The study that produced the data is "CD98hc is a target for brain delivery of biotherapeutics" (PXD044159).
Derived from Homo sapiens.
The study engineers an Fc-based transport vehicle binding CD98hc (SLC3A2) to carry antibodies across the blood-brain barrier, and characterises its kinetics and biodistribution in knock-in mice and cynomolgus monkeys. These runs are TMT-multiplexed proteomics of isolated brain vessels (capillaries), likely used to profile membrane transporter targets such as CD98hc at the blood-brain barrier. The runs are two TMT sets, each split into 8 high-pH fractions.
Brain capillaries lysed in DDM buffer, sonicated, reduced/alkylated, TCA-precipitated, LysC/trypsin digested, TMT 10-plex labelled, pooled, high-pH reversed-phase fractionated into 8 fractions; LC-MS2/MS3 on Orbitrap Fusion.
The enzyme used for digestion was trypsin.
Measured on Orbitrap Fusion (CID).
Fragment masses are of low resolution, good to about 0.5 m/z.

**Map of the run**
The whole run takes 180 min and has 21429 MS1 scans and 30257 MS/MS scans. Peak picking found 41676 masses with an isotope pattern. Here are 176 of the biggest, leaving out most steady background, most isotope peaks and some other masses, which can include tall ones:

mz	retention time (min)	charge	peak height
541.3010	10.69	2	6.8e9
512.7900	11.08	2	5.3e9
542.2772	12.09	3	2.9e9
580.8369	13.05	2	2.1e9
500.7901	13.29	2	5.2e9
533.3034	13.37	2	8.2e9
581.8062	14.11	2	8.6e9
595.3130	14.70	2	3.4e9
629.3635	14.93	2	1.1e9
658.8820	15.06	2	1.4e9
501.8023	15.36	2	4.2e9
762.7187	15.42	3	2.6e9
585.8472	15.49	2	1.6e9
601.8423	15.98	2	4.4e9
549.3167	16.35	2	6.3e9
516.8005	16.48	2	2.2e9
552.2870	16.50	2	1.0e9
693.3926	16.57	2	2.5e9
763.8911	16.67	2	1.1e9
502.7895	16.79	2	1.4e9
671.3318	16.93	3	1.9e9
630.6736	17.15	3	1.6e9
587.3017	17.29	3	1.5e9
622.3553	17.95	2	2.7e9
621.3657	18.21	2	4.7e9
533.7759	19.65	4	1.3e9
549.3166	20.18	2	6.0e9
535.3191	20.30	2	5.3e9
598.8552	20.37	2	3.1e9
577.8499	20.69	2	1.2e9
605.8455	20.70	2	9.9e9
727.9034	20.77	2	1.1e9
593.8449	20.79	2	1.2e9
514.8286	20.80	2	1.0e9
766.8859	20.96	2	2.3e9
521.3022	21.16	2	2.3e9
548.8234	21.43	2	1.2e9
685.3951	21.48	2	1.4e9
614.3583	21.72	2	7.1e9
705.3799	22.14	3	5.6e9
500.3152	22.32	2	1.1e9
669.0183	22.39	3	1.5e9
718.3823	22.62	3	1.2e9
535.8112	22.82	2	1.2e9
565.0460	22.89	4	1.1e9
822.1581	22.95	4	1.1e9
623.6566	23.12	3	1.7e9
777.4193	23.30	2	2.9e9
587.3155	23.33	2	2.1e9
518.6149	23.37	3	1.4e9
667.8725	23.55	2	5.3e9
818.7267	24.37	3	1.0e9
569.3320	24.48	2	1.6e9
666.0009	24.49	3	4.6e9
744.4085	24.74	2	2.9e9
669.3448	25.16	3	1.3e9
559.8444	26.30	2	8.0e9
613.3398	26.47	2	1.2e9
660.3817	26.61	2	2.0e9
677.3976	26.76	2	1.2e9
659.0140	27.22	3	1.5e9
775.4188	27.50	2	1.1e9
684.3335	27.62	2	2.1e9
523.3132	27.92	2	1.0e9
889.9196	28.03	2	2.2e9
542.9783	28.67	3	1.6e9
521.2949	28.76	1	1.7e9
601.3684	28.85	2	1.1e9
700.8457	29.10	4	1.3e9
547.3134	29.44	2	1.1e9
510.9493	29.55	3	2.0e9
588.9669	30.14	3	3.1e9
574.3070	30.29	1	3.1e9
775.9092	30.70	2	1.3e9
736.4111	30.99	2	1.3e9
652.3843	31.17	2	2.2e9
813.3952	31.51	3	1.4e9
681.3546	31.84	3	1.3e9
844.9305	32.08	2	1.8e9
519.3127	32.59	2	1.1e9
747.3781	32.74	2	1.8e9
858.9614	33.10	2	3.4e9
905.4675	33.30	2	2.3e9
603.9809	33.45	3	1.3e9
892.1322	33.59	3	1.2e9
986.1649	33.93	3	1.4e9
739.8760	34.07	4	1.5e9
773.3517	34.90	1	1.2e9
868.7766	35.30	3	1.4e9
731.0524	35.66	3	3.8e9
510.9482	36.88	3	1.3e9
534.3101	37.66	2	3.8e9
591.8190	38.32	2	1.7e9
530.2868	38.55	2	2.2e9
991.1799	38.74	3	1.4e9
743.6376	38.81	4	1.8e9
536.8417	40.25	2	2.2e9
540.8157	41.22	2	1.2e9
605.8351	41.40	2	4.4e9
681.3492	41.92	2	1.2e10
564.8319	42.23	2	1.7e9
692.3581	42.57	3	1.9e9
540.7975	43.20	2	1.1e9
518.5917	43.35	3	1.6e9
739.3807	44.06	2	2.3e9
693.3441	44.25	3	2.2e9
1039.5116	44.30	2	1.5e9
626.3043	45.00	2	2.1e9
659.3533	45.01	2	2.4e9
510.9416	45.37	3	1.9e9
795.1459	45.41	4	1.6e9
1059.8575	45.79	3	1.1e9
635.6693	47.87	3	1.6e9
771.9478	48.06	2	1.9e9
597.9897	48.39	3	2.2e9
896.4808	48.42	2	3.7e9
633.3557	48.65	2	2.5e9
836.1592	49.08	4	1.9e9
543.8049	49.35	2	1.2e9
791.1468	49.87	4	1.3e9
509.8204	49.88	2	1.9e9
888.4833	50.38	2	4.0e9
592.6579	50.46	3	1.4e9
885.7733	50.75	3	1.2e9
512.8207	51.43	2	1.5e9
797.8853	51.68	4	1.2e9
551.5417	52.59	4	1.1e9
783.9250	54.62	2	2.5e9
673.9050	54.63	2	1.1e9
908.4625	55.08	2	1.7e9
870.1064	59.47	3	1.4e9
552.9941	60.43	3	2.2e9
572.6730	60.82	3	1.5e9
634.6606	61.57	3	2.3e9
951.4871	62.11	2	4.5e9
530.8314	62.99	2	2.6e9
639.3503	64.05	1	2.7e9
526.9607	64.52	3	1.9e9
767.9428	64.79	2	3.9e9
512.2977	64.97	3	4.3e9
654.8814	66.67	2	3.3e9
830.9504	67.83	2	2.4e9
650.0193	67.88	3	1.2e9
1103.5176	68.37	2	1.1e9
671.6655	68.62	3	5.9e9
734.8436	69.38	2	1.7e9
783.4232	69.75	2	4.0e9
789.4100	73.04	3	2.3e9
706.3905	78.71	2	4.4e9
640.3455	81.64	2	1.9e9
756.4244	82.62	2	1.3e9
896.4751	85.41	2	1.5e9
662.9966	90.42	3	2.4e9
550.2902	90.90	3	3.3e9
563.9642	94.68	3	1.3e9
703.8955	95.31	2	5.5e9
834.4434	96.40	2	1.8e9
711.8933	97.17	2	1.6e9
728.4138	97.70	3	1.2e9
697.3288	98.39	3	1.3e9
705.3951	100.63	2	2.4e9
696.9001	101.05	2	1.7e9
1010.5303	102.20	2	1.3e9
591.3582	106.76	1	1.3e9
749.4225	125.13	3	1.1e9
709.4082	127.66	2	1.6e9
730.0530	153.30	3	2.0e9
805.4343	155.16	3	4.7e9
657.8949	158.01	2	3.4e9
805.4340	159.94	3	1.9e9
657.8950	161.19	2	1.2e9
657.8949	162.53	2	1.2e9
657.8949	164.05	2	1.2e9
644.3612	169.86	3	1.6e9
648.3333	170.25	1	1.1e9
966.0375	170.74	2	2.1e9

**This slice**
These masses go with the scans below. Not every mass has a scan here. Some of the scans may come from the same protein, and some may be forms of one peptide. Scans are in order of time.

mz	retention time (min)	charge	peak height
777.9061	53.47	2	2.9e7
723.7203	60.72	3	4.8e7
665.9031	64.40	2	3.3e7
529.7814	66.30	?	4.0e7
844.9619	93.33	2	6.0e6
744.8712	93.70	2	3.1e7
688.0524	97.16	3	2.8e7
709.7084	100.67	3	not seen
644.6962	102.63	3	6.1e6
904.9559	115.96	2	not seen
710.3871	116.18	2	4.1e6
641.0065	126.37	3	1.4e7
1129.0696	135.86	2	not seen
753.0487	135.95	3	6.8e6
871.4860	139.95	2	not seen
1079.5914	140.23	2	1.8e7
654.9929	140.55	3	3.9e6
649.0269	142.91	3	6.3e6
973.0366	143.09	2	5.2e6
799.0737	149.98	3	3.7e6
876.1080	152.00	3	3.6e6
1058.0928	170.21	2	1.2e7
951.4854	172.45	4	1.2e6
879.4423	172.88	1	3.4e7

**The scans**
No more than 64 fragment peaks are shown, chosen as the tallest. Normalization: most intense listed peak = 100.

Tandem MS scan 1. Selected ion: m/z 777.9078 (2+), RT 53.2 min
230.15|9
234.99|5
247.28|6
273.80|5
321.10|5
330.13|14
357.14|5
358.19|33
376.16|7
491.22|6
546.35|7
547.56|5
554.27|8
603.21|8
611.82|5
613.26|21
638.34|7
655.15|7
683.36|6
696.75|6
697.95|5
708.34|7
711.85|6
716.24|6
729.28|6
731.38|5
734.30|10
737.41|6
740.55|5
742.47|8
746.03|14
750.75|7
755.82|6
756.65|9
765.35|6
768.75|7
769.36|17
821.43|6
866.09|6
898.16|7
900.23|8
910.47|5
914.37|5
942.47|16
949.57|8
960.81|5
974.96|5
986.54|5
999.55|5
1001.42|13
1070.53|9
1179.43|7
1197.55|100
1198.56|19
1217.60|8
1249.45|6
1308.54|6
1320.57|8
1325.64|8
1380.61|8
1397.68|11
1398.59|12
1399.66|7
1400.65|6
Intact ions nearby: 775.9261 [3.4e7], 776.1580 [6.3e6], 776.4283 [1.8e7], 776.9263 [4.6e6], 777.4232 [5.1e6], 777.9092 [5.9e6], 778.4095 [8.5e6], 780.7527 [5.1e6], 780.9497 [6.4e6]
What it could be: {"[TMT6plex]-QPVTGTEGAFYR": "secure, 99%"}
From: LIM and cysteine-rich domains protein 1 (LMCD1, Q9NZU5)
What each peak is: 613.26 [y5], 742.47 [y6], 900.23 [y8], 1001.42 [y9], 1197.55 [y11], 358.19 [b1], 554.27 [b3], 942.47 [b7], 999.55 [b8], 1070.53 [b9], 1217.60 [b10], 1380.61 [b11], 321.10 [y2-NH3], 638.34 [b4-NH3], 330.13 [a1], 1198.56 [y11 13C]

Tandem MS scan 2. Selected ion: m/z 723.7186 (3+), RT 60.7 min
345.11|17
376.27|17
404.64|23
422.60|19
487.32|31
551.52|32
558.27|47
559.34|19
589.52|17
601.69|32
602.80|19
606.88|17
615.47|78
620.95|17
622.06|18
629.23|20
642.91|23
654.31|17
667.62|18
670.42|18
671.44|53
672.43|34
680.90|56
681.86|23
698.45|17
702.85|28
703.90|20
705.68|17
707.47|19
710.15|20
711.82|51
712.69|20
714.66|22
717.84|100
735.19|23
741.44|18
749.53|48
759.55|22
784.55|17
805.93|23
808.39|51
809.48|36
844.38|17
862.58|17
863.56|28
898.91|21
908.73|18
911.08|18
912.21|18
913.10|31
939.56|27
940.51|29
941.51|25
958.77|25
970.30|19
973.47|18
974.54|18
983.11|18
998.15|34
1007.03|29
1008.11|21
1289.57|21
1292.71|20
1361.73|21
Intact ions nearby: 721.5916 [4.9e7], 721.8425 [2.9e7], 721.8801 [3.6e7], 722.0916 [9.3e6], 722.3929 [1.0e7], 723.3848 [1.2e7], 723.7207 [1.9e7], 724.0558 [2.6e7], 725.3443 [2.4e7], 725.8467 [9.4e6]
What it could be: {"[TMT6plex]-RSELEEQQMHLNVGLR selected as M+1": "favoured, 75%", "[TMT6plex]-RSELEEQQ[Deamidated]MHLNVGLR": "outside chance, 5%", "none of these": "outside chance, 20%"}
From: Cytoplasmic dynein 1 heavy chain 1 (DYNC1H1, Q14204), if the peptide is right
What each peak is for the leading candidate: 345.11 [y3], 558.27 [y5], 671.44 [y6], 808.39 [y7], 939.56 [y8], 844.38 [b5], 973.47 [b6], 487.32 [b6++], 551.52 [b7++], 615.47 [b8++], 680.90 [b9++], 749.53 [b10++], 805.93 [b11++], 698.45 [b4-NH3], 559.34 [y5 13C]

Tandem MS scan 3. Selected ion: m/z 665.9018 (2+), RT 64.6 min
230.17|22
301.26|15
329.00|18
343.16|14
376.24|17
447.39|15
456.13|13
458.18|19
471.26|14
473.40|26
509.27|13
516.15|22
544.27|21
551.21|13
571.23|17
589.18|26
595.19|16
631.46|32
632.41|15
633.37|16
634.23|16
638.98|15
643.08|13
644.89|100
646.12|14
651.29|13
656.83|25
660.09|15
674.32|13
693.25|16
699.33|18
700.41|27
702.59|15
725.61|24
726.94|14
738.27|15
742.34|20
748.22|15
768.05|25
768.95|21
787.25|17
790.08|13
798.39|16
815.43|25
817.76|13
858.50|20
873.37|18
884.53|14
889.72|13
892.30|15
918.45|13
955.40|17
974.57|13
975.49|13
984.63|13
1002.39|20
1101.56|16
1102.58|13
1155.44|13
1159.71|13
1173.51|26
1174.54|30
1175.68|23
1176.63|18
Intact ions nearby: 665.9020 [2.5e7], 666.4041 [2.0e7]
What it could be: {"[TMT6plex]-VELESPAK[TMT6plex]": "secure, 99%"}
From: IgG receptor FcRn large subunit p51 (FCGRT, P55899)
What each peak is: 376.24 [y1], 447.39 [y2], 544.27 [y3], 631.46 [y4], 873.37 [y6], 1002.39 [y7], 329.00 [b1], 458.18 [b2], 571.23 [b3], 700.41 [b4], 787.25 [b5], 884.53 [b6], 955.40 [b7], 742.34 [y5-H2O], 301.26 [a1], 656.83 [parent-H2O++], 632.41 [y4 13C]

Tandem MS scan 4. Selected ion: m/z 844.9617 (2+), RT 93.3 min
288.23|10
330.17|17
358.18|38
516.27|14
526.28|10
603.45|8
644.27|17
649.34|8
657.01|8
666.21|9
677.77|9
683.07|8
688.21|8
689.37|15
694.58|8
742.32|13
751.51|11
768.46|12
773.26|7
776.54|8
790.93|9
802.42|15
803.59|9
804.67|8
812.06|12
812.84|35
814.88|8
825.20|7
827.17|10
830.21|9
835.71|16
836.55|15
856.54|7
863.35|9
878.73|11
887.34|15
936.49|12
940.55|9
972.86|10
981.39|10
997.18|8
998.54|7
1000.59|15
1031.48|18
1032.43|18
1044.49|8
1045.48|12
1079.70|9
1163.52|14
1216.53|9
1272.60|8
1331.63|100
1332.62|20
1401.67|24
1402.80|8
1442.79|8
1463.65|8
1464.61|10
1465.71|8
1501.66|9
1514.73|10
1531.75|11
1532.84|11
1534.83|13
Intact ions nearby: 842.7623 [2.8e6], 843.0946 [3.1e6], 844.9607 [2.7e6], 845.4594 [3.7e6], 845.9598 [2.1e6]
What it could be: {"[TMT6plex]-QPAYLGGENLELR": "secure, 99%"}
From: Chromodomain-helicase-DNA-binding protein 2 (CHD2, O14647)
What each peak is: 288.23 [y2], 644.27 [y5], 773.26 [y6], 887.34 [y8], 1000.59 [y9], 1163.52 [y10], 1331.63 [y12], 666.21 [y12++], 358.18 [b1], 526.28 [b3], 689.37 [b4], 802.42 [b5], 1045.48 [b8], 1272.60 [b10], 1401.67 [b11], 1514.73 [b12], 330.17 [a1], 835.71 [parent-H2O++], 803.59 [b5 13C], 1332.62 [y12 13C], 1402.80 [b11 13C]

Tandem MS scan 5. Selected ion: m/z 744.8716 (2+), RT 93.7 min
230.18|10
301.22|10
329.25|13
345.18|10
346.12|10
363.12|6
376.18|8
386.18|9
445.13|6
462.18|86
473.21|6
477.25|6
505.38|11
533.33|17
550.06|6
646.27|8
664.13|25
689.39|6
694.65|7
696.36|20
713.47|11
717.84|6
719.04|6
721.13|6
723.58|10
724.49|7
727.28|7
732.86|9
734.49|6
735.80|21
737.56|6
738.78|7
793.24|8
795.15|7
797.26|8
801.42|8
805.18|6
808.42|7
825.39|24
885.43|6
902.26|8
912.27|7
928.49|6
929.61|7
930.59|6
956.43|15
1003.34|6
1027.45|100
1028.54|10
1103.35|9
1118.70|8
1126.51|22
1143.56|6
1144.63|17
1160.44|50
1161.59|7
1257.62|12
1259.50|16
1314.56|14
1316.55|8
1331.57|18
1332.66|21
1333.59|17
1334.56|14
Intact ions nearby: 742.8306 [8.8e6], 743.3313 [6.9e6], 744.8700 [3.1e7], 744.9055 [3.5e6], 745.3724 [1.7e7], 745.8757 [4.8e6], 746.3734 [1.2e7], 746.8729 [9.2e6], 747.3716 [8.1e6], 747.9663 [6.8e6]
What it could be: {"[TMT6plex]-VGFYESDVMGR": "secure, 99%"}
From: Alpha-2-macroglobulin (A2M, P01023)
What each peak is: 363.12 [y3], 462.18 [y4], 664.13 [y6], 793.24 [y7], 956.43 [y8], 1103.35 [y9], 1160.44 [y10], 329.25 [b1], 386.18 [b2], 533.33 [b3], 696.36 [b4], 825.39 [b5], 1027.45 [b7], 1126.51 [b8], 1257.62 [b9], 1314.56 [b10], 345.18 [y3-H2O], 445.13 [y4-NH3], 646.27 [y6-H2O], 1143.56 [y10-NH3], 301.22 [a1], 505.38 [a3], 735.80 [parent-H2O++], 1028.54 [b7 13C], 1161.59 [y10 13C]

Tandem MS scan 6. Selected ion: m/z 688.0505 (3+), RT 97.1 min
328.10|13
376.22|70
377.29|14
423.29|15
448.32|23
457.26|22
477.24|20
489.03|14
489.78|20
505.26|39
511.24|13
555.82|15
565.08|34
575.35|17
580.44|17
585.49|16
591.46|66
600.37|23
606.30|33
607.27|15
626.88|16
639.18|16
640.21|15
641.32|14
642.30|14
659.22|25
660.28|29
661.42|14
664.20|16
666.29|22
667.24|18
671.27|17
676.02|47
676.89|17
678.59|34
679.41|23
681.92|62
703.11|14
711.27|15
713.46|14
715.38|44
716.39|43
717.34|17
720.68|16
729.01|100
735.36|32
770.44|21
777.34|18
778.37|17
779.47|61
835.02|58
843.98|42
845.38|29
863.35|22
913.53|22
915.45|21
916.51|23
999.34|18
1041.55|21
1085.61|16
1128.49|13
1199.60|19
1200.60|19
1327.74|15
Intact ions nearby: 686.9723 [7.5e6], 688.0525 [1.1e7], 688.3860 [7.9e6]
What it could be: {"[TMT6plex]-LLEQSIQSAQETEK[TMT6plex]": "secure, 99%"}
From: Dystrophin (DMD, P11532)
What each peak is: 376.22 [y1], 505.26 [y2], 606.30 [y3], 735.36 [y4], 863.35 [y5], 511.24 [y7++], 575.35 [y8++], 713.46 [b4], 913.53 [b6], 1041.55 [b7], 565.08 [b8++], 1199.60 [b9], 600.37 [b9++], 1327.74 [b10], 729.01 [b11++], 779.47 [b12++], 843.98 [b13++], 845.38 [y5-H2O], 555.82 [b8-H2O++], 591.46 [b9-H2O++], 770.44 [b12-H2O++], 835.02 [b13-H2O++], 681.92 [parent-H2O+++], 377.29 [y1 13C], 607.27 [y3 13C]

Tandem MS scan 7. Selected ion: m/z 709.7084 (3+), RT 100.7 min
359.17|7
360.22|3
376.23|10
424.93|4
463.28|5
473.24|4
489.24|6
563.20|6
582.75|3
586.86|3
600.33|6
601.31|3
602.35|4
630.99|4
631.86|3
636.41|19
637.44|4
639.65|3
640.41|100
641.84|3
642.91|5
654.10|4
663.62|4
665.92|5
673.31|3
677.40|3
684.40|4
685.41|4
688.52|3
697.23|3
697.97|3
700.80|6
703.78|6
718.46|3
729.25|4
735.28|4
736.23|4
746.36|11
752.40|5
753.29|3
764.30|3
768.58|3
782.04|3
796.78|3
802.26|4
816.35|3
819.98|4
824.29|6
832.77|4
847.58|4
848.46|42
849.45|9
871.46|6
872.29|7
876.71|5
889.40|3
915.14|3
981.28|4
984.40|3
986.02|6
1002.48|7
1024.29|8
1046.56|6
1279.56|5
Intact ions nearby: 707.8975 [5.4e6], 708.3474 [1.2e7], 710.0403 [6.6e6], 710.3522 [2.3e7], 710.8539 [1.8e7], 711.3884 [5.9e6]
What it could be: {"[TMT6plex]-SREDVSNFDPDFIK[TMT6plex]": "secure, 99%"}
From: Protein kinase C eta type (PRKCH, P24723)
What each peak is: 376.23 [y1], 489.24 [y2], 636.41 [y3], 848.46 [y5], 473.24 [b2], 602.35 [b3], 816.35 [b5], 582.75 [b8++], 1279.56 [b9], 640.41 [b9++], 746.36 [b11++], 637.44 [y3 13C], 849.45 [y5 13C]

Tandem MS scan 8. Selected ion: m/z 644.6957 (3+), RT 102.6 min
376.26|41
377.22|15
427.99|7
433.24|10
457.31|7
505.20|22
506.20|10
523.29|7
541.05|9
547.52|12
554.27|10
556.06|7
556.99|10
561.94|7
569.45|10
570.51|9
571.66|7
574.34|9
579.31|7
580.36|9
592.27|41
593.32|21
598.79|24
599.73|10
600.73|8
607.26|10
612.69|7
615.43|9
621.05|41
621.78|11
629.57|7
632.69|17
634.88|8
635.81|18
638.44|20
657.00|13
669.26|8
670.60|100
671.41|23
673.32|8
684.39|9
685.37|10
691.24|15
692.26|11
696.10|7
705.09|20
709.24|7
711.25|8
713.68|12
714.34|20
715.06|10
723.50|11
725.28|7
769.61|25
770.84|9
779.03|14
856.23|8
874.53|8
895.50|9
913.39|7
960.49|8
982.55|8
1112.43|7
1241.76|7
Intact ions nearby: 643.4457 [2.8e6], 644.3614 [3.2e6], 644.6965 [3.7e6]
What it could be: {"[TMT6plex]-ILLDPNSEEVSEK[TMT6plex] selected as M+1": "probable, 90%", "[TMT6plex]-YLEIQHVEVESK[TMT6plex]": "outside chance, 5%"}
From: SWI/SNF-related matrix-associated actin-dependent regulator of chromatin subfamily A member 2 (SMARCA2, P51531)
What each peak is for the leading candidate: 376.26 [y1], 505.20 [y2], 592.27 [y3], 691.24 [y4], 569.45 [b3], 684.39 [b4], 895.50 [b6], 982.55 [b7], 621.05 [b9++], 670.60 [b10++], 714.34 [b11++], 574.34 [y3-H2O], 615.43 [y9-H2O++], 638.44 [parent-H2O+++], 506.20 [y2 13C], 593.32 [y3 13C]

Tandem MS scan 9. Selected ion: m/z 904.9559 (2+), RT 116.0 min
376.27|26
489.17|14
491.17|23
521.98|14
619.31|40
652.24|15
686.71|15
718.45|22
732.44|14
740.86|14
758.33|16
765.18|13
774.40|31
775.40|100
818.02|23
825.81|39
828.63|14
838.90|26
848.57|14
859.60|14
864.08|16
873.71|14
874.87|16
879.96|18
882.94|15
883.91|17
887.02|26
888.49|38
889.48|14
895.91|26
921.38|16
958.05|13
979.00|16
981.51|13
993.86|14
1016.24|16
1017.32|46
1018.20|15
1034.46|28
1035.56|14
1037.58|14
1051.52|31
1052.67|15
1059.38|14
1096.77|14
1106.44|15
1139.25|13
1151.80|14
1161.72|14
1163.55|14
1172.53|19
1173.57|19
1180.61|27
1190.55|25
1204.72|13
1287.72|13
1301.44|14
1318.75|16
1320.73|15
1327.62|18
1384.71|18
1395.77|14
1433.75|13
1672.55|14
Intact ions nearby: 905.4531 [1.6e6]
What it could be: {"FNYGFEYLGVQDK[TMT6plex]": "secure, 99%"}
From: Cytoplasmic dynein 1 heavy chain 1 (DYNC1H1, Q14204)
What each peak is: 376.27 [y1], 491.17 [y2], 619.31 [y3], 718.45 [y4], 775.40 [y5], 888.49 [y6], 1051.52 [y7], 1180.61 [y8], 1327.62 [y9], 1384.71 [y10], 774.40 [y11++], 758.33 [b6], 921.38 [b7], 1034.46 [b8], 1190.55 [b10], 1433.75 [b12], 1163.55 [y8-NH3], 1017.32 [b8-NH3], 1172.53 [b10-H2O], 1173.57 [b10-NH3], 895.91 [parent-H2O++], 889.48 [y6 13C], 1018.20 [b8-NH3 13C], 1035.56 [b8 13C], 1052.67 [y7 13C]

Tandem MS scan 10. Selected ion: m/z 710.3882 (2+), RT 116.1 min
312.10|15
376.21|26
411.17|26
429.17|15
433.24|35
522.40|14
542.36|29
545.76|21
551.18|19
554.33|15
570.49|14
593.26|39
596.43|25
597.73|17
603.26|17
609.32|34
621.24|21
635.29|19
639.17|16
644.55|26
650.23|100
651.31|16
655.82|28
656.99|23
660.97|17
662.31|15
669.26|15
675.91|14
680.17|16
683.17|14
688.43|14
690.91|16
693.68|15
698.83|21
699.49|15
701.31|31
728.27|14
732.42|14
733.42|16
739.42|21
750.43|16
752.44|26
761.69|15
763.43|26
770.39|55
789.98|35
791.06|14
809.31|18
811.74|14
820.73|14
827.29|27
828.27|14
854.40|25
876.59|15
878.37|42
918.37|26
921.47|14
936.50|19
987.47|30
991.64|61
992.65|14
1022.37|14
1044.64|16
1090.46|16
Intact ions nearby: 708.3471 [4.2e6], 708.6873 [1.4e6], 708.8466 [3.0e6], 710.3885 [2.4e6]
What it could be: {"DITVLDLGC[Carbamidomethyl]GK[TMT6plex]": "secure, 99%"}
From: mRNA cap guanine-N(7) methyltransferase (RNMT, O43148)
What each peak is: 376.21 [y1], 433.24 [y2], 593.26 [y3], 650.23 [y4], 763.43 [y5], 878.37 [y6], 991.64 [y7], 1090.46 [y8], 545.76 [y8++], 596.43 [y9++], 429.17 [b4], 770.39 [b7], 987.47 [b9], 312.10 [b3-H2O], 411.17 [b4-H2O], 752.44 [b7-H2O], 809.31 [b8-H2O], 701.31 [parent-H2O++], 651.31 [y4 13C], 992.65 [y7 13C]

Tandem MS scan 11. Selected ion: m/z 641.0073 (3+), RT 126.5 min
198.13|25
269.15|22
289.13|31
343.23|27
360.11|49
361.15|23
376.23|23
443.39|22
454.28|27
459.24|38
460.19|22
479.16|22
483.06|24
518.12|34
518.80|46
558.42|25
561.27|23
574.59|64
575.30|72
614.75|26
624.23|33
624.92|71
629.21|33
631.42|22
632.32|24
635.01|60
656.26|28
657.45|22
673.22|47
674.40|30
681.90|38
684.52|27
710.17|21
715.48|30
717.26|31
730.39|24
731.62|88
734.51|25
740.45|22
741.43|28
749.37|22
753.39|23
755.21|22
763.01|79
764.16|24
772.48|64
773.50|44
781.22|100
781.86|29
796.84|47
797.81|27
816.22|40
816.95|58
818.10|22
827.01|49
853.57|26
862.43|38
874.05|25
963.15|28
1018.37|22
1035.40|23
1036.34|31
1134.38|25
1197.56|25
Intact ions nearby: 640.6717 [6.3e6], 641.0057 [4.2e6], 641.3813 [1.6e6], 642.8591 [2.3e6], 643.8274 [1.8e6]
What it could be: {"[TMT6plex]-GFGTDEQAIVDVVANR selected as M+1": "probable, 90%", "[TMT6plex]-DNDSGGSRPPLLPPGGR": "outside chance, 5%"}
From: Annexin A7 (ANXA7, P20073)
What each peak is for the leading candidate: 289.13 [y2], 360.11 [y3], 459.24 [y4], 558.42 [y5], 673.22 [y6], 772.48 [y7], 443.39 [y8++], 479.16 [y9++], 715.48 [y13++], 1035.40 [b8], 518.12 [b8++], 574.59 [b9++], 624.23 [b10++], 681.90 [b11++], 731.62 [b12++], 781.22 [b13++], 816.22 [b14++], 343.23 [y3-NH3], 635.01 [parent-H2O+++]

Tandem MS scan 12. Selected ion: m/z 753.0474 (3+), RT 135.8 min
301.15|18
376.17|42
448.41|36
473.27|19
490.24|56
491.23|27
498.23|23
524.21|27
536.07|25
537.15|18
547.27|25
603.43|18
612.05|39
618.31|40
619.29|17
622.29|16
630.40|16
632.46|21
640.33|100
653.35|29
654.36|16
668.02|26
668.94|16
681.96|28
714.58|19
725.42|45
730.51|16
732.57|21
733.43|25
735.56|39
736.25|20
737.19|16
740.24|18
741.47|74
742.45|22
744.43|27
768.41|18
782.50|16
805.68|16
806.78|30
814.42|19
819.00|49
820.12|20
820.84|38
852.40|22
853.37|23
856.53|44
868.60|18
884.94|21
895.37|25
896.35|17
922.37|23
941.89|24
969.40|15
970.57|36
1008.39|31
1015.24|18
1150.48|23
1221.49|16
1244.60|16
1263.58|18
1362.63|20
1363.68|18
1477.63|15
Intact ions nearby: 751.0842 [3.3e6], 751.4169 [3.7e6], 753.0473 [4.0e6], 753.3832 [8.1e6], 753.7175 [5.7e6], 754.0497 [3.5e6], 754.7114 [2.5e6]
What it could be: {"EVWNTYELDLVNYQNK[TMT6plex]": "secure, 99%"}
From: Cytoplasmic dynein 1 heavy chain 1 (DYNC1H1, Q14204)
What each peak is: 376.17 [y1], 490.24 [y2], 618.31 [y3], 895.37 [y5], 448.41 [y5++], 612.05 [y8++], 814.42 [y11++], 1015.24 [y14++], 630.40 [b5], 922.37 [b7], 1150.48 [b9], 1263.58 [b10], 632.46 [b10++], 1362.63 [b11], 681.96 [b11++], 820.84 [b13++], 941.89 [b15++], 473.27 [y2-NH3], 619.29 [y3 13C], 896.35 [y5 13C], 1363.68 [b11 13C]

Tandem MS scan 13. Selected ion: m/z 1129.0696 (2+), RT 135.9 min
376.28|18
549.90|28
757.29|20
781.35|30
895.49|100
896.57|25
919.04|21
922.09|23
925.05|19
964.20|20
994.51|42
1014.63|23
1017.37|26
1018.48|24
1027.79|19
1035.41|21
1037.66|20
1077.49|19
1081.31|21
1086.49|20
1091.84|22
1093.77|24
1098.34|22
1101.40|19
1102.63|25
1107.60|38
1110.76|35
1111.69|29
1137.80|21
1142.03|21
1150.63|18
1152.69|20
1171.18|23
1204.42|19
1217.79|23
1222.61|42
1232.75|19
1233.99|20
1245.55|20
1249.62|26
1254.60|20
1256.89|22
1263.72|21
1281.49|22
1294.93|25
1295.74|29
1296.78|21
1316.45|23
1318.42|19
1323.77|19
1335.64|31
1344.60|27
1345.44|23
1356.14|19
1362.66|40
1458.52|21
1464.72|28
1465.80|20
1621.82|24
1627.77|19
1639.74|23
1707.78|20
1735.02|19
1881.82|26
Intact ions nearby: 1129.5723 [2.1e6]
Same neutral mass as scan 12, at another charge and at about the same time. Shared peaks include that scan's b11, y1 and y5.
What it could be: {"EVWNTYELDLVNYQNK[TMT6plex]": "secure, 99%"}
From: Cytoplasmic dynein 1 heavy chain 1 (DYNC1H1, Q14204)
What each peak is: 376.28 [y1], 781.35 [y4], 895.49 [y5], 994.51 [y6], 1107.60 [y7], 1222.61 [y8], 1335.64 [y9], 1464.72 [y10], 1627.77 [y11], 922.09 [y13++], 1035.41 [b8], 1362.66 [b11], 1639.74 [b13], 1881.82 [b15], 1017.37 [b8-H2O], 1245.55 [b10-H2O], 1344.60 [b11-H2O], 896.57 [y5 13C], 1345.44 [b11-H2O 13C], 1465.80 [y10 13C]

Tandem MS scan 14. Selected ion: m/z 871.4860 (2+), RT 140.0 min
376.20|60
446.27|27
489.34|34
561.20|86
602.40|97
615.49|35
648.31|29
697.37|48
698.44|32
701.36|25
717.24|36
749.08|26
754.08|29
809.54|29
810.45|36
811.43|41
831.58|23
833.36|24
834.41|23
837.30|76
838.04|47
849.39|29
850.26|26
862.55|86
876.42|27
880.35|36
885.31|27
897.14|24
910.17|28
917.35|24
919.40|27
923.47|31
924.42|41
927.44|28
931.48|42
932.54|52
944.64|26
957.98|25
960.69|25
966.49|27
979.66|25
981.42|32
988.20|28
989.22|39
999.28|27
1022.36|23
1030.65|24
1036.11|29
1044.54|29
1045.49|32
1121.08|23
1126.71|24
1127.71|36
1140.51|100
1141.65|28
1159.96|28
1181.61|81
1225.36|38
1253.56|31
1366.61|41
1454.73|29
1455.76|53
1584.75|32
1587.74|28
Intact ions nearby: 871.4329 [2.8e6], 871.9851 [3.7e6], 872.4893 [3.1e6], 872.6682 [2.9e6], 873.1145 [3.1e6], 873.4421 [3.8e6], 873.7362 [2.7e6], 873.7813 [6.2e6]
What it could be: {"[TMT6plex]-SEDSTIYDLLK[TMT6plex]": "secure, 99%"}
From: Rho guanine nucleotide exchange factor 10 (ARHGEF10, O15013)
What each peak is: 376.20 [y1], 489.34 [y2], 602.40 [y3], 880.35 [y5], 1181.61 [y8], 446.27 [b2], 561.20 [b3], 648.31 [b4], 1140.51 [b8], 1253.56 [b9], 1366.61 [b10], 862.55 [parent-H2O++], 1141.65 [b8 13C]

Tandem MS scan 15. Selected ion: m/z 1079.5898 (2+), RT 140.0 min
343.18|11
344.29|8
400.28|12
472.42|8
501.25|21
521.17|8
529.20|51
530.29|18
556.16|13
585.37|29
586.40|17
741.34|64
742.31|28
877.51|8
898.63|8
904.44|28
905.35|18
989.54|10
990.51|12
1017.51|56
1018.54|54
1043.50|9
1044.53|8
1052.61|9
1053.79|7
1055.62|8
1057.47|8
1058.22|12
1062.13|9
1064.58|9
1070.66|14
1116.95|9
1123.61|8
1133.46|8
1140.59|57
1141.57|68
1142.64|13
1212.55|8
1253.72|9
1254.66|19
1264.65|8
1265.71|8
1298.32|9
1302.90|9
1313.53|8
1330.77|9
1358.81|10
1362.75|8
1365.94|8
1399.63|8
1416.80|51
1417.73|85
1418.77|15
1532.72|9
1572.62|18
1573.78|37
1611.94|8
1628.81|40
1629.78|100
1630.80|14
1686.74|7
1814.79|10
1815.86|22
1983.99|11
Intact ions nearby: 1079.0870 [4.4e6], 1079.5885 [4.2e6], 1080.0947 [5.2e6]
What it could be: {"[TMT6plex]-LGEPDYIPSQ[Deamidated]QDILLAR": "favoured, 75%", "[TMT6plex]-LGEPDYIPSQQ[Deamidated]DILLAR": "outside chance, 10%", "none of these": "outside chance, 15%"}
From: Guanine nucleotide-binding protein subunit alpha-13 (GNA13, Q14344), if the peptide is right
What each peak is for the leading candidate: 472.42 [y4], 585.37 [y5], 1044.53 [y9], 1141.57 [y10], 1254.66 [y11], 1417.73 [y12], 1532.72 [y13], 1629.78 [y14], 1815.86 [y16], 343.18 [b1], 400.28 [b2], 529.20 [b3], 741.34 [b5], 904.44 [b6], 1017.51 [b7], 1330.77 [b10], 1573.78 [b12], 1686.74 [b13], 1983.99 [b16], 1123.61 [y10-H2O], 1399.63 [y12-H2O], 1611.94 [y14-H2O], 1313.53 [b10-NH3], 501.25 [a3], 989.54 [a7], 1070.66 [parent-H2O++], 530.29 [b3 13C], 742.31 [b5 13C], 905.35 [b6 13C], 1142.64 [y10 13C], 1418.77 [y12 13C], 1630.80 [y14 13C]

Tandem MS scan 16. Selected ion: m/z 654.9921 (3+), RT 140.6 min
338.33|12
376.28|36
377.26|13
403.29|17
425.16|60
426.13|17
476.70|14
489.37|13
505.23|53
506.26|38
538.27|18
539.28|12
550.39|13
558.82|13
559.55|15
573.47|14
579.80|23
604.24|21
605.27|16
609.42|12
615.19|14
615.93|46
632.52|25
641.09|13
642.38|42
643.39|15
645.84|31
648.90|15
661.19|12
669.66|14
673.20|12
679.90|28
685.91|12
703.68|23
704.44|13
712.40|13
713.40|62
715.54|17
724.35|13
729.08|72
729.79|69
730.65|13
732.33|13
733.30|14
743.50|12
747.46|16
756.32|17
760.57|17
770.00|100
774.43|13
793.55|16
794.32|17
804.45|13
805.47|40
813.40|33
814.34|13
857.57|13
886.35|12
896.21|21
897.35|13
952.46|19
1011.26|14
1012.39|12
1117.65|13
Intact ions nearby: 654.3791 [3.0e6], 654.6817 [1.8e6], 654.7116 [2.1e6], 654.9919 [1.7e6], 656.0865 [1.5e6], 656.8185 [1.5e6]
What it could be: {"[TMT6plex]-ADILYFDGDDAISYR": "secure, 99%"}
From: Contactin-associated protein 1 (CNTNAP1, P78357)
What each peak is: 425.16 [y3], 538.27 [y4], 609.42 [y5], 724.35 [y6], 579.80 [y10++], 661.19 [y11++], 774.43 [y13++], 642.38 [b4], 805.47 [b5], 952.46 [b6], 713.40 [b11++], 770.00 [b12++], 813.40 [b13++], 426.13 [y3 13C], 643.39 [b4 13C]

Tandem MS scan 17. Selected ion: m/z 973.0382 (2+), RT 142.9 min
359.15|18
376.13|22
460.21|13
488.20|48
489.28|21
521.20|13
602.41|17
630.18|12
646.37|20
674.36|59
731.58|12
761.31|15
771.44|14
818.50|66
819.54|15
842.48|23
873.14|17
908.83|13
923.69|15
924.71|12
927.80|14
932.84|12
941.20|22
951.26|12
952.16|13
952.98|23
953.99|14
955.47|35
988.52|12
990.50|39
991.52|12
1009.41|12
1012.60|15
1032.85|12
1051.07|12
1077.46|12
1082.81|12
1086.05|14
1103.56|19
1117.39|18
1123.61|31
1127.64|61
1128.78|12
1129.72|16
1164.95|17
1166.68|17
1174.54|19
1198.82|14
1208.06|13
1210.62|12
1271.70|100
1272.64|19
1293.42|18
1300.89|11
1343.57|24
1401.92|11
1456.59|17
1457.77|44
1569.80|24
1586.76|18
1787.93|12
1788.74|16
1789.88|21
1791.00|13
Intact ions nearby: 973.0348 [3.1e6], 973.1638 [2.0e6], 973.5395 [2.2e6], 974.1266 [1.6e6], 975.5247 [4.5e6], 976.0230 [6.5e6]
What it could be: {"[TMT6plex]-EEWPALGDSEILK[TMT6plex]": "secure, 99%"}
From: Dystrophin (DMD, P11532)
What each peak is: 376.13 [y1], 489.28 [y2], 602.41 [y3], 731.58 [y4], 818.50 [y5], 990.50 [y7], 1103.56 [y8], 1174.54 [y9], 1271.70 [y10], 1457.77 [y11], 1586.76 [y12], 359.15 [b1], 488.20 [b2], 674.36 [b3], 771.44 [b4], 842.48 [b5], 955.47 [b6], 1012.60 [b7], 1127.64 [b8], 1343.57 [b10], 1456.59 [b11], 460.21 [a2], 646.37 [a3], 1569.80 [b12 or y12-NH3], 819.54 [y5 13C], 991.52 [y7 13C], 1128.78 [b8 13C], 1272.64 [y10 13C]

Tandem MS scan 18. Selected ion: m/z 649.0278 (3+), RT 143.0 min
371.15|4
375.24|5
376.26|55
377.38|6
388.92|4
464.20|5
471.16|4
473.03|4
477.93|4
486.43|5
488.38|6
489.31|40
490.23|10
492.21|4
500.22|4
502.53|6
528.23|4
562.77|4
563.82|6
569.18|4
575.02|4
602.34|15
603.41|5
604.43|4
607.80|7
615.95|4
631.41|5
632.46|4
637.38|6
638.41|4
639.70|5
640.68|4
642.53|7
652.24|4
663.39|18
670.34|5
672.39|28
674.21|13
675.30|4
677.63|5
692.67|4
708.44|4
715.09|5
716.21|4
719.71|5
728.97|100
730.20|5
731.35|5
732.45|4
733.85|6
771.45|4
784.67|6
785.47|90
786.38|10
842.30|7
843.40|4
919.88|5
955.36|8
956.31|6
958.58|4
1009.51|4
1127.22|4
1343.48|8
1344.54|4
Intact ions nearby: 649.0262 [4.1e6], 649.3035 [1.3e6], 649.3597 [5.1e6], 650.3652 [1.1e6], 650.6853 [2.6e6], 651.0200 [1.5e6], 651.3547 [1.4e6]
The same neutral mass as scan 17, at another charge and at about the same time. Recurring here: scan 17's b3, b5, b6, b10, y1, y2 and y3.
What it could be: {"[TMT6plex]-EEWPALGDSEILK[TMT6plex]": "secure, 99%"}
From: Dystrophin (DMD, P11532)
What each peak is: 376.26 [y1], 489.31 [y2], 602.34 [y3], 674.21 [b3], 842.30 [b5], 955.36 [b6], 607.80 [b9++], 1343.48 [b10], 672.39 [b10++], 728.97 [b11++], 785.47 [b12++], 663.39 [b10-H2O++], 377.38 [y1 13C], 490.23 [y2 13C], 603.41 [y3 13C], 675.30 [b3 13C], 843.40 [b5 13C], 1344.54 [b10 13C]

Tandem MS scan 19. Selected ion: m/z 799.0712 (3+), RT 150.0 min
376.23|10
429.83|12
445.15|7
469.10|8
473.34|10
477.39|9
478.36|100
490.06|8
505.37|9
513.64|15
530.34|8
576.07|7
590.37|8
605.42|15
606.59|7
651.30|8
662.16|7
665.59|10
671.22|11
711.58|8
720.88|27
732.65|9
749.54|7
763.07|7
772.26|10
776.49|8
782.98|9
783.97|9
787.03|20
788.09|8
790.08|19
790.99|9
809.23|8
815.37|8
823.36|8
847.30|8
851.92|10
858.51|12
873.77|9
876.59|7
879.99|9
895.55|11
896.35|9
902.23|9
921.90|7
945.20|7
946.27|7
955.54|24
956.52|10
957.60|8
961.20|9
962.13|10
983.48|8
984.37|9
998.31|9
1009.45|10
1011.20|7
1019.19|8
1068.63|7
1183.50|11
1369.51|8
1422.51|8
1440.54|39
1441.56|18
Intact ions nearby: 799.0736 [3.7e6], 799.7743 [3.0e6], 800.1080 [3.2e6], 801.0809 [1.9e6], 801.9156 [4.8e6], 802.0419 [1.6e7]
What it could be: {"DPTFDTITYEWAPPGVTQK[TMT6plex]": "secure, 99%"}
From: LIM and cysteine-rich domains protein 1 (LMCD1, Q9NZU5)
What each peak is: 376.23 [y1], 605.42 [y3], 858.51 [y6], 429.83 [y6++], 955.54 [y7], 478.36 [y7++], 671.22 [y10++], 576.07 [b5], 1183.50 [b10], 1369.51 [b11], 1440.54 [b12], 720.88 [b12++], 772.26 [b7-H2O], 1422.51 [b12-H2O], 606.59 [y3 13C], 956.52 [y7 13C], 1441.56 [b12 13C]

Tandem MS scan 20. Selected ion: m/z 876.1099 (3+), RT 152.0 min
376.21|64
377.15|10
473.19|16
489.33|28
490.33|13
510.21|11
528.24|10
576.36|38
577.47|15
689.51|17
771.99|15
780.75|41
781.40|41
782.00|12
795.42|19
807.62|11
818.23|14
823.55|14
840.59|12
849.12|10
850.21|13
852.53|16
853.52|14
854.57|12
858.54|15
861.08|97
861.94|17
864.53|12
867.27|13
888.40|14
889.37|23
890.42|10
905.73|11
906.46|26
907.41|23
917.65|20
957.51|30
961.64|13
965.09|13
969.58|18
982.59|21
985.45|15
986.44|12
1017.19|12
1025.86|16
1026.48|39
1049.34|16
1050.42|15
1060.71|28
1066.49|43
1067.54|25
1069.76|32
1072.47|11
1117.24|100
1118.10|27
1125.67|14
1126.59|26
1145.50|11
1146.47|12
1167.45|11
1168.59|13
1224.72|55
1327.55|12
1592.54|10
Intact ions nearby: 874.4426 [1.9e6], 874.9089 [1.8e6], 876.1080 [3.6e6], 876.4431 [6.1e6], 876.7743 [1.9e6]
What it could be: {"ETTFNSLLC[Carbamidomethyl]PSGGEVSEELSLK[TMT6plex]": "probable, 90%"}
From: Alpha-2-macroglobulin (A2M, P01023)
What each peak is: 376.21 [y1], 489.33 [y2], 576.36 [y3], 689.51 [y4], 780.75 [y13++], 861.08 [y14++], 917.65 [y15++], 906.46 [b8], 1066.49 [b9], 840.59 [b16++], 969.58 [b18++], 1025.86 [b19++], 1069.76 [b20++], 771.99 [y13-H2O++], 965.09 [y16-H2O++], 888.40 [b8-H2O], 1145.50 [b10-H2O], 1146.47 [b10-NH3], 1060.71 [b20-H2O++], 1117.24 [b21-H2O++], 377.15 [y1 13C], 577.47 [y3 13C], 1067.54 [b9 13C]

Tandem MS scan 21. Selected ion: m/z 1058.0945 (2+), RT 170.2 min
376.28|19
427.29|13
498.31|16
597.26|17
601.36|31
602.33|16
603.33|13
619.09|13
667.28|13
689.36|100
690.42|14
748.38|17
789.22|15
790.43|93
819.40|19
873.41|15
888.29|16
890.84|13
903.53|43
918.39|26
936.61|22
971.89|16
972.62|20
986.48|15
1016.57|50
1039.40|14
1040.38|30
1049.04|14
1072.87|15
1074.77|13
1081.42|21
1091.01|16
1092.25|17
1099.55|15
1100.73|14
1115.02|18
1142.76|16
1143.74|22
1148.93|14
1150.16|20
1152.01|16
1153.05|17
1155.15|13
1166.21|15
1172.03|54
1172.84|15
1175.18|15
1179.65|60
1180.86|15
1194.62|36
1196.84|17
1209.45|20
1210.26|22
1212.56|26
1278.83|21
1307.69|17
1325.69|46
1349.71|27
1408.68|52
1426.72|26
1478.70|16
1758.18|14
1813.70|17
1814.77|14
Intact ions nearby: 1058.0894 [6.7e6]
What it could be: {"EPLPSLEAVYLITPSEK[TMT6plex]": "secure, 99%"}
From: Syntaxin-binding protein 1 (STXBP1, P61764)
What each peak is: 376.28 [y1], 689.36 [y4], 790.43 [y5], 903.53 [y6], 1016.57 [y7], 1179.65 [y8], 1278.83 [y9], 1349.71 [y10], 1478.70 [y11], 1099.55 [b10], 1212.56 [b11], 1325.69 [b12], 1426.72 [b13], 748.38 [b7-H2O], 819.40 [b8-H2O], 918.39 [b9-H2O], 1194.62 [b11-H2O], 1307.69 [b12-H2O], 1408.68 [b13-H2O], 1049.04 [parent-H2O++], 690.42 [y4 13C]

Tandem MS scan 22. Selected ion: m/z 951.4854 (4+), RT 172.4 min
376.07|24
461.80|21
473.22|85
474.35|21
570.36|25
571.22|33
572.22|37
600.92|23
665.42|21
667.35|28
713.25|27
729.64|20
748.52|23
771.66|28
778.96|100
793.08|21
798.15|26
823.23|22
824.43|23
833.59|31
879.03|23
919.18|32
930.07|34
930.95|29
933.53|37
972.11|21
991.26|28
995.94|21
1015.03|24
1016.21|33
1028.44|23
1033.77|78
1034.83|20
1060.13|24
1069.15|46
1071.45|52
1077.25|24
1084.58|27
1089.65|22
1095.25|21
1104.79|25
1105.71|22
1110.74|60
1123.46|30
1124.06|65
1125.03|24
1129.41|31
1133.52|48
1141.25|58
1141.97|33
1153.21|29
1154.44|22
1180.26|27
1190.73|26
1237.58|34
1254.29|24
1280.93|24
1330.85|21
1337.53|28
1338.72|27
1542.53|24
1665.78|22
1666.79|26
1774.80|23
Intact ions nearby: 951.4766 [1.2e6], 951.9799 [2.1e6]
What it could be: {"[TMT6plex]-GEAVDEGEIAENLP[Oxidation]EQEILIQSVC[Carbamidomethyl]ETMVPK[TMT6plex] selected as M+1": "uncertain, 60%", "[TMT6plex]-GEAVDEGEIAENLPEQEILIQSVC[Carbamidomethyl]ETM[Oxidation]VPK[TMT6plex] selected as M+1": "outside chance, 25%"}
From: Cytoplasmic dynein 1 heavy chain 1 (DYNC1H1, Q14204)
What each peak is for the leading candidate: 376.07 [y1], 473.22 [y2], 572.22 [y3], 933.53 [y6], 1124.06 [y17++], 1180.26 [y18++], 1237.58 [y19++], 1337.53 [y21++], 1016.21 [b8], 1129.41 [b9], 600.92 [b10++], 665.42 [b11++], 778.96 [b13++], 1028.44 [b17++], 1141.25 [b19++], 474.35 [y2 13C]

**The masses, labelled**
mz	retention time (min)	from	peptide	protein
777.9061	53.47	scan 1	[TMT6plex]-QPVTGTEGAFYR	LMCD1
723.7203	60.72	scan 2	[TMT6plex]-RSELEEQQMHLNVGLR selected as M+1 (uncertain)	DYNC1H1, if the peptide is right
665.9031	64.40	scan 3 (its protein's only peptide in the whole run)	[TMT6plex]-VELESPAK[TMT6plex]	FCGRT (rests on one peptide)
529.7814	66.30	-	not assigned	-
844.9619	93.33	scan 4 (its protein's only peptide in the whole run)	[TMT6plex]-QPAYLGGENLELR	CHD2 (rests on one peptide)
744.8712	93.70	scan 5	[TMT6plex]-VGFYESDVMGR	A2M
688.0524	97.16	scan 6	[TMT6plex]-LLEQSIQSAQETEK[TMT6plex]	DMD
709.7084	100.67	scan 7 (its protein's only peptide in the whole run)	[TMT6plex]-SREDVSNFDPDFIK[TMT6plex]	PRKCH (rests on one peptide)
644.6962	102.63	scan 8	[TMT6plex]-ILLDPNSEEVSEK[TMT6plex] selected as M+1	SMARCA2
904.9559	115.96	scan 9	FNYGFEYLGVQDK[TMT6plex]	DYNC1H1
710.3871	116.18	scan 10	DITVLDLGC[Carbamidomethyl]GK[TMT6plex]	RNMT
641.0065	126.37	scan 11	[TMT6plex]-GFGTDEQAIVDVVANR selected as M+1	ANXA7
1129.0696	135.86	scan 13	EVWNTYELDLVNYQNK[TMT6plex]	DYNC1H1
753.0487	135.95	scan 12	EVWNTYELDLVNYQNK[TMT6plex]	DYNC1H1
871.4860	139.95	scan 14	[TMT6plex]-SEDSTIYDLLK[TMT6plex]	ARHGEF10
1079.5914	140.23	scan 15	[TMT6plex]-LGEPDYIPSQ[Deamidated]QDILLAR (uncertain)	GNA13, if the peptide is right
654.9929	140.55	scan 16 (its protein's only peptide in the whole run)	[TMT6plex]-ADILYFDGDDAISYR	CNTNAP1 (rests on one peptide)
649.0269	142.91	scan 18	[TMT6plex]-EEWPALGDSEILK[TMT6plex]	DMD
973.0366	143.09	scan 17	[TMT6plex]-EEWPALGDSEILK[TMT6plex]	DMD
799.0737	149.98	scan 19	DPTFDTITYEWAPPGVTQK[TMT6plex]	LMCD1
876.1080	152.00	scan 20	ETTFNSLLC[Carbamidomethyl]PSGGEVSEELSLK[TMT6plex]	A2M
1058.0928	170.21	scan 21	EPLPSLEAVYLITPSEK[TMT6plex]	STXBP1
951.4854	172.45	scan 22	[TMT6plex]-GEAVDEGEIAENLP[Oxidation]EQEILIQSVC[Carbamidomethyl]ETMVPK[TMT6plex] selected as M+1 (site uncertain)	DYNC1H1
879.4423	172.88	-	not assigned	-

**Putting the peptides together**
- Scans 1 and 19: 2 peptides of LIM and cysteine-rich domains protein 1 (LMCD1, Q9NZU5). These scans cover residues 110-128 and 142-153 of its 365 residues.
- Scans 5 and 20: 2 peptides of Alpha-2-macroglobulin (A2M, P01023). These scans cover residues 705-715 and 913-934 of its 1474 residues.
- Scans 6, 17 and 18: 2 peptides of Dystrophin (DMD, P11532). These scans cover residues 1073-1085 and 1364-1377 of its 3685 residues.
- Scans 9, 12, 13 and 22: 3 peptides of Cytoplasmic dynein 1 heavy chain 1 (DYNC1H1, Q14204). These scans cover residues 1468-1483, 1866-1878 and 2119-2148 of its 4646 residues. Scan 2 may belong here too.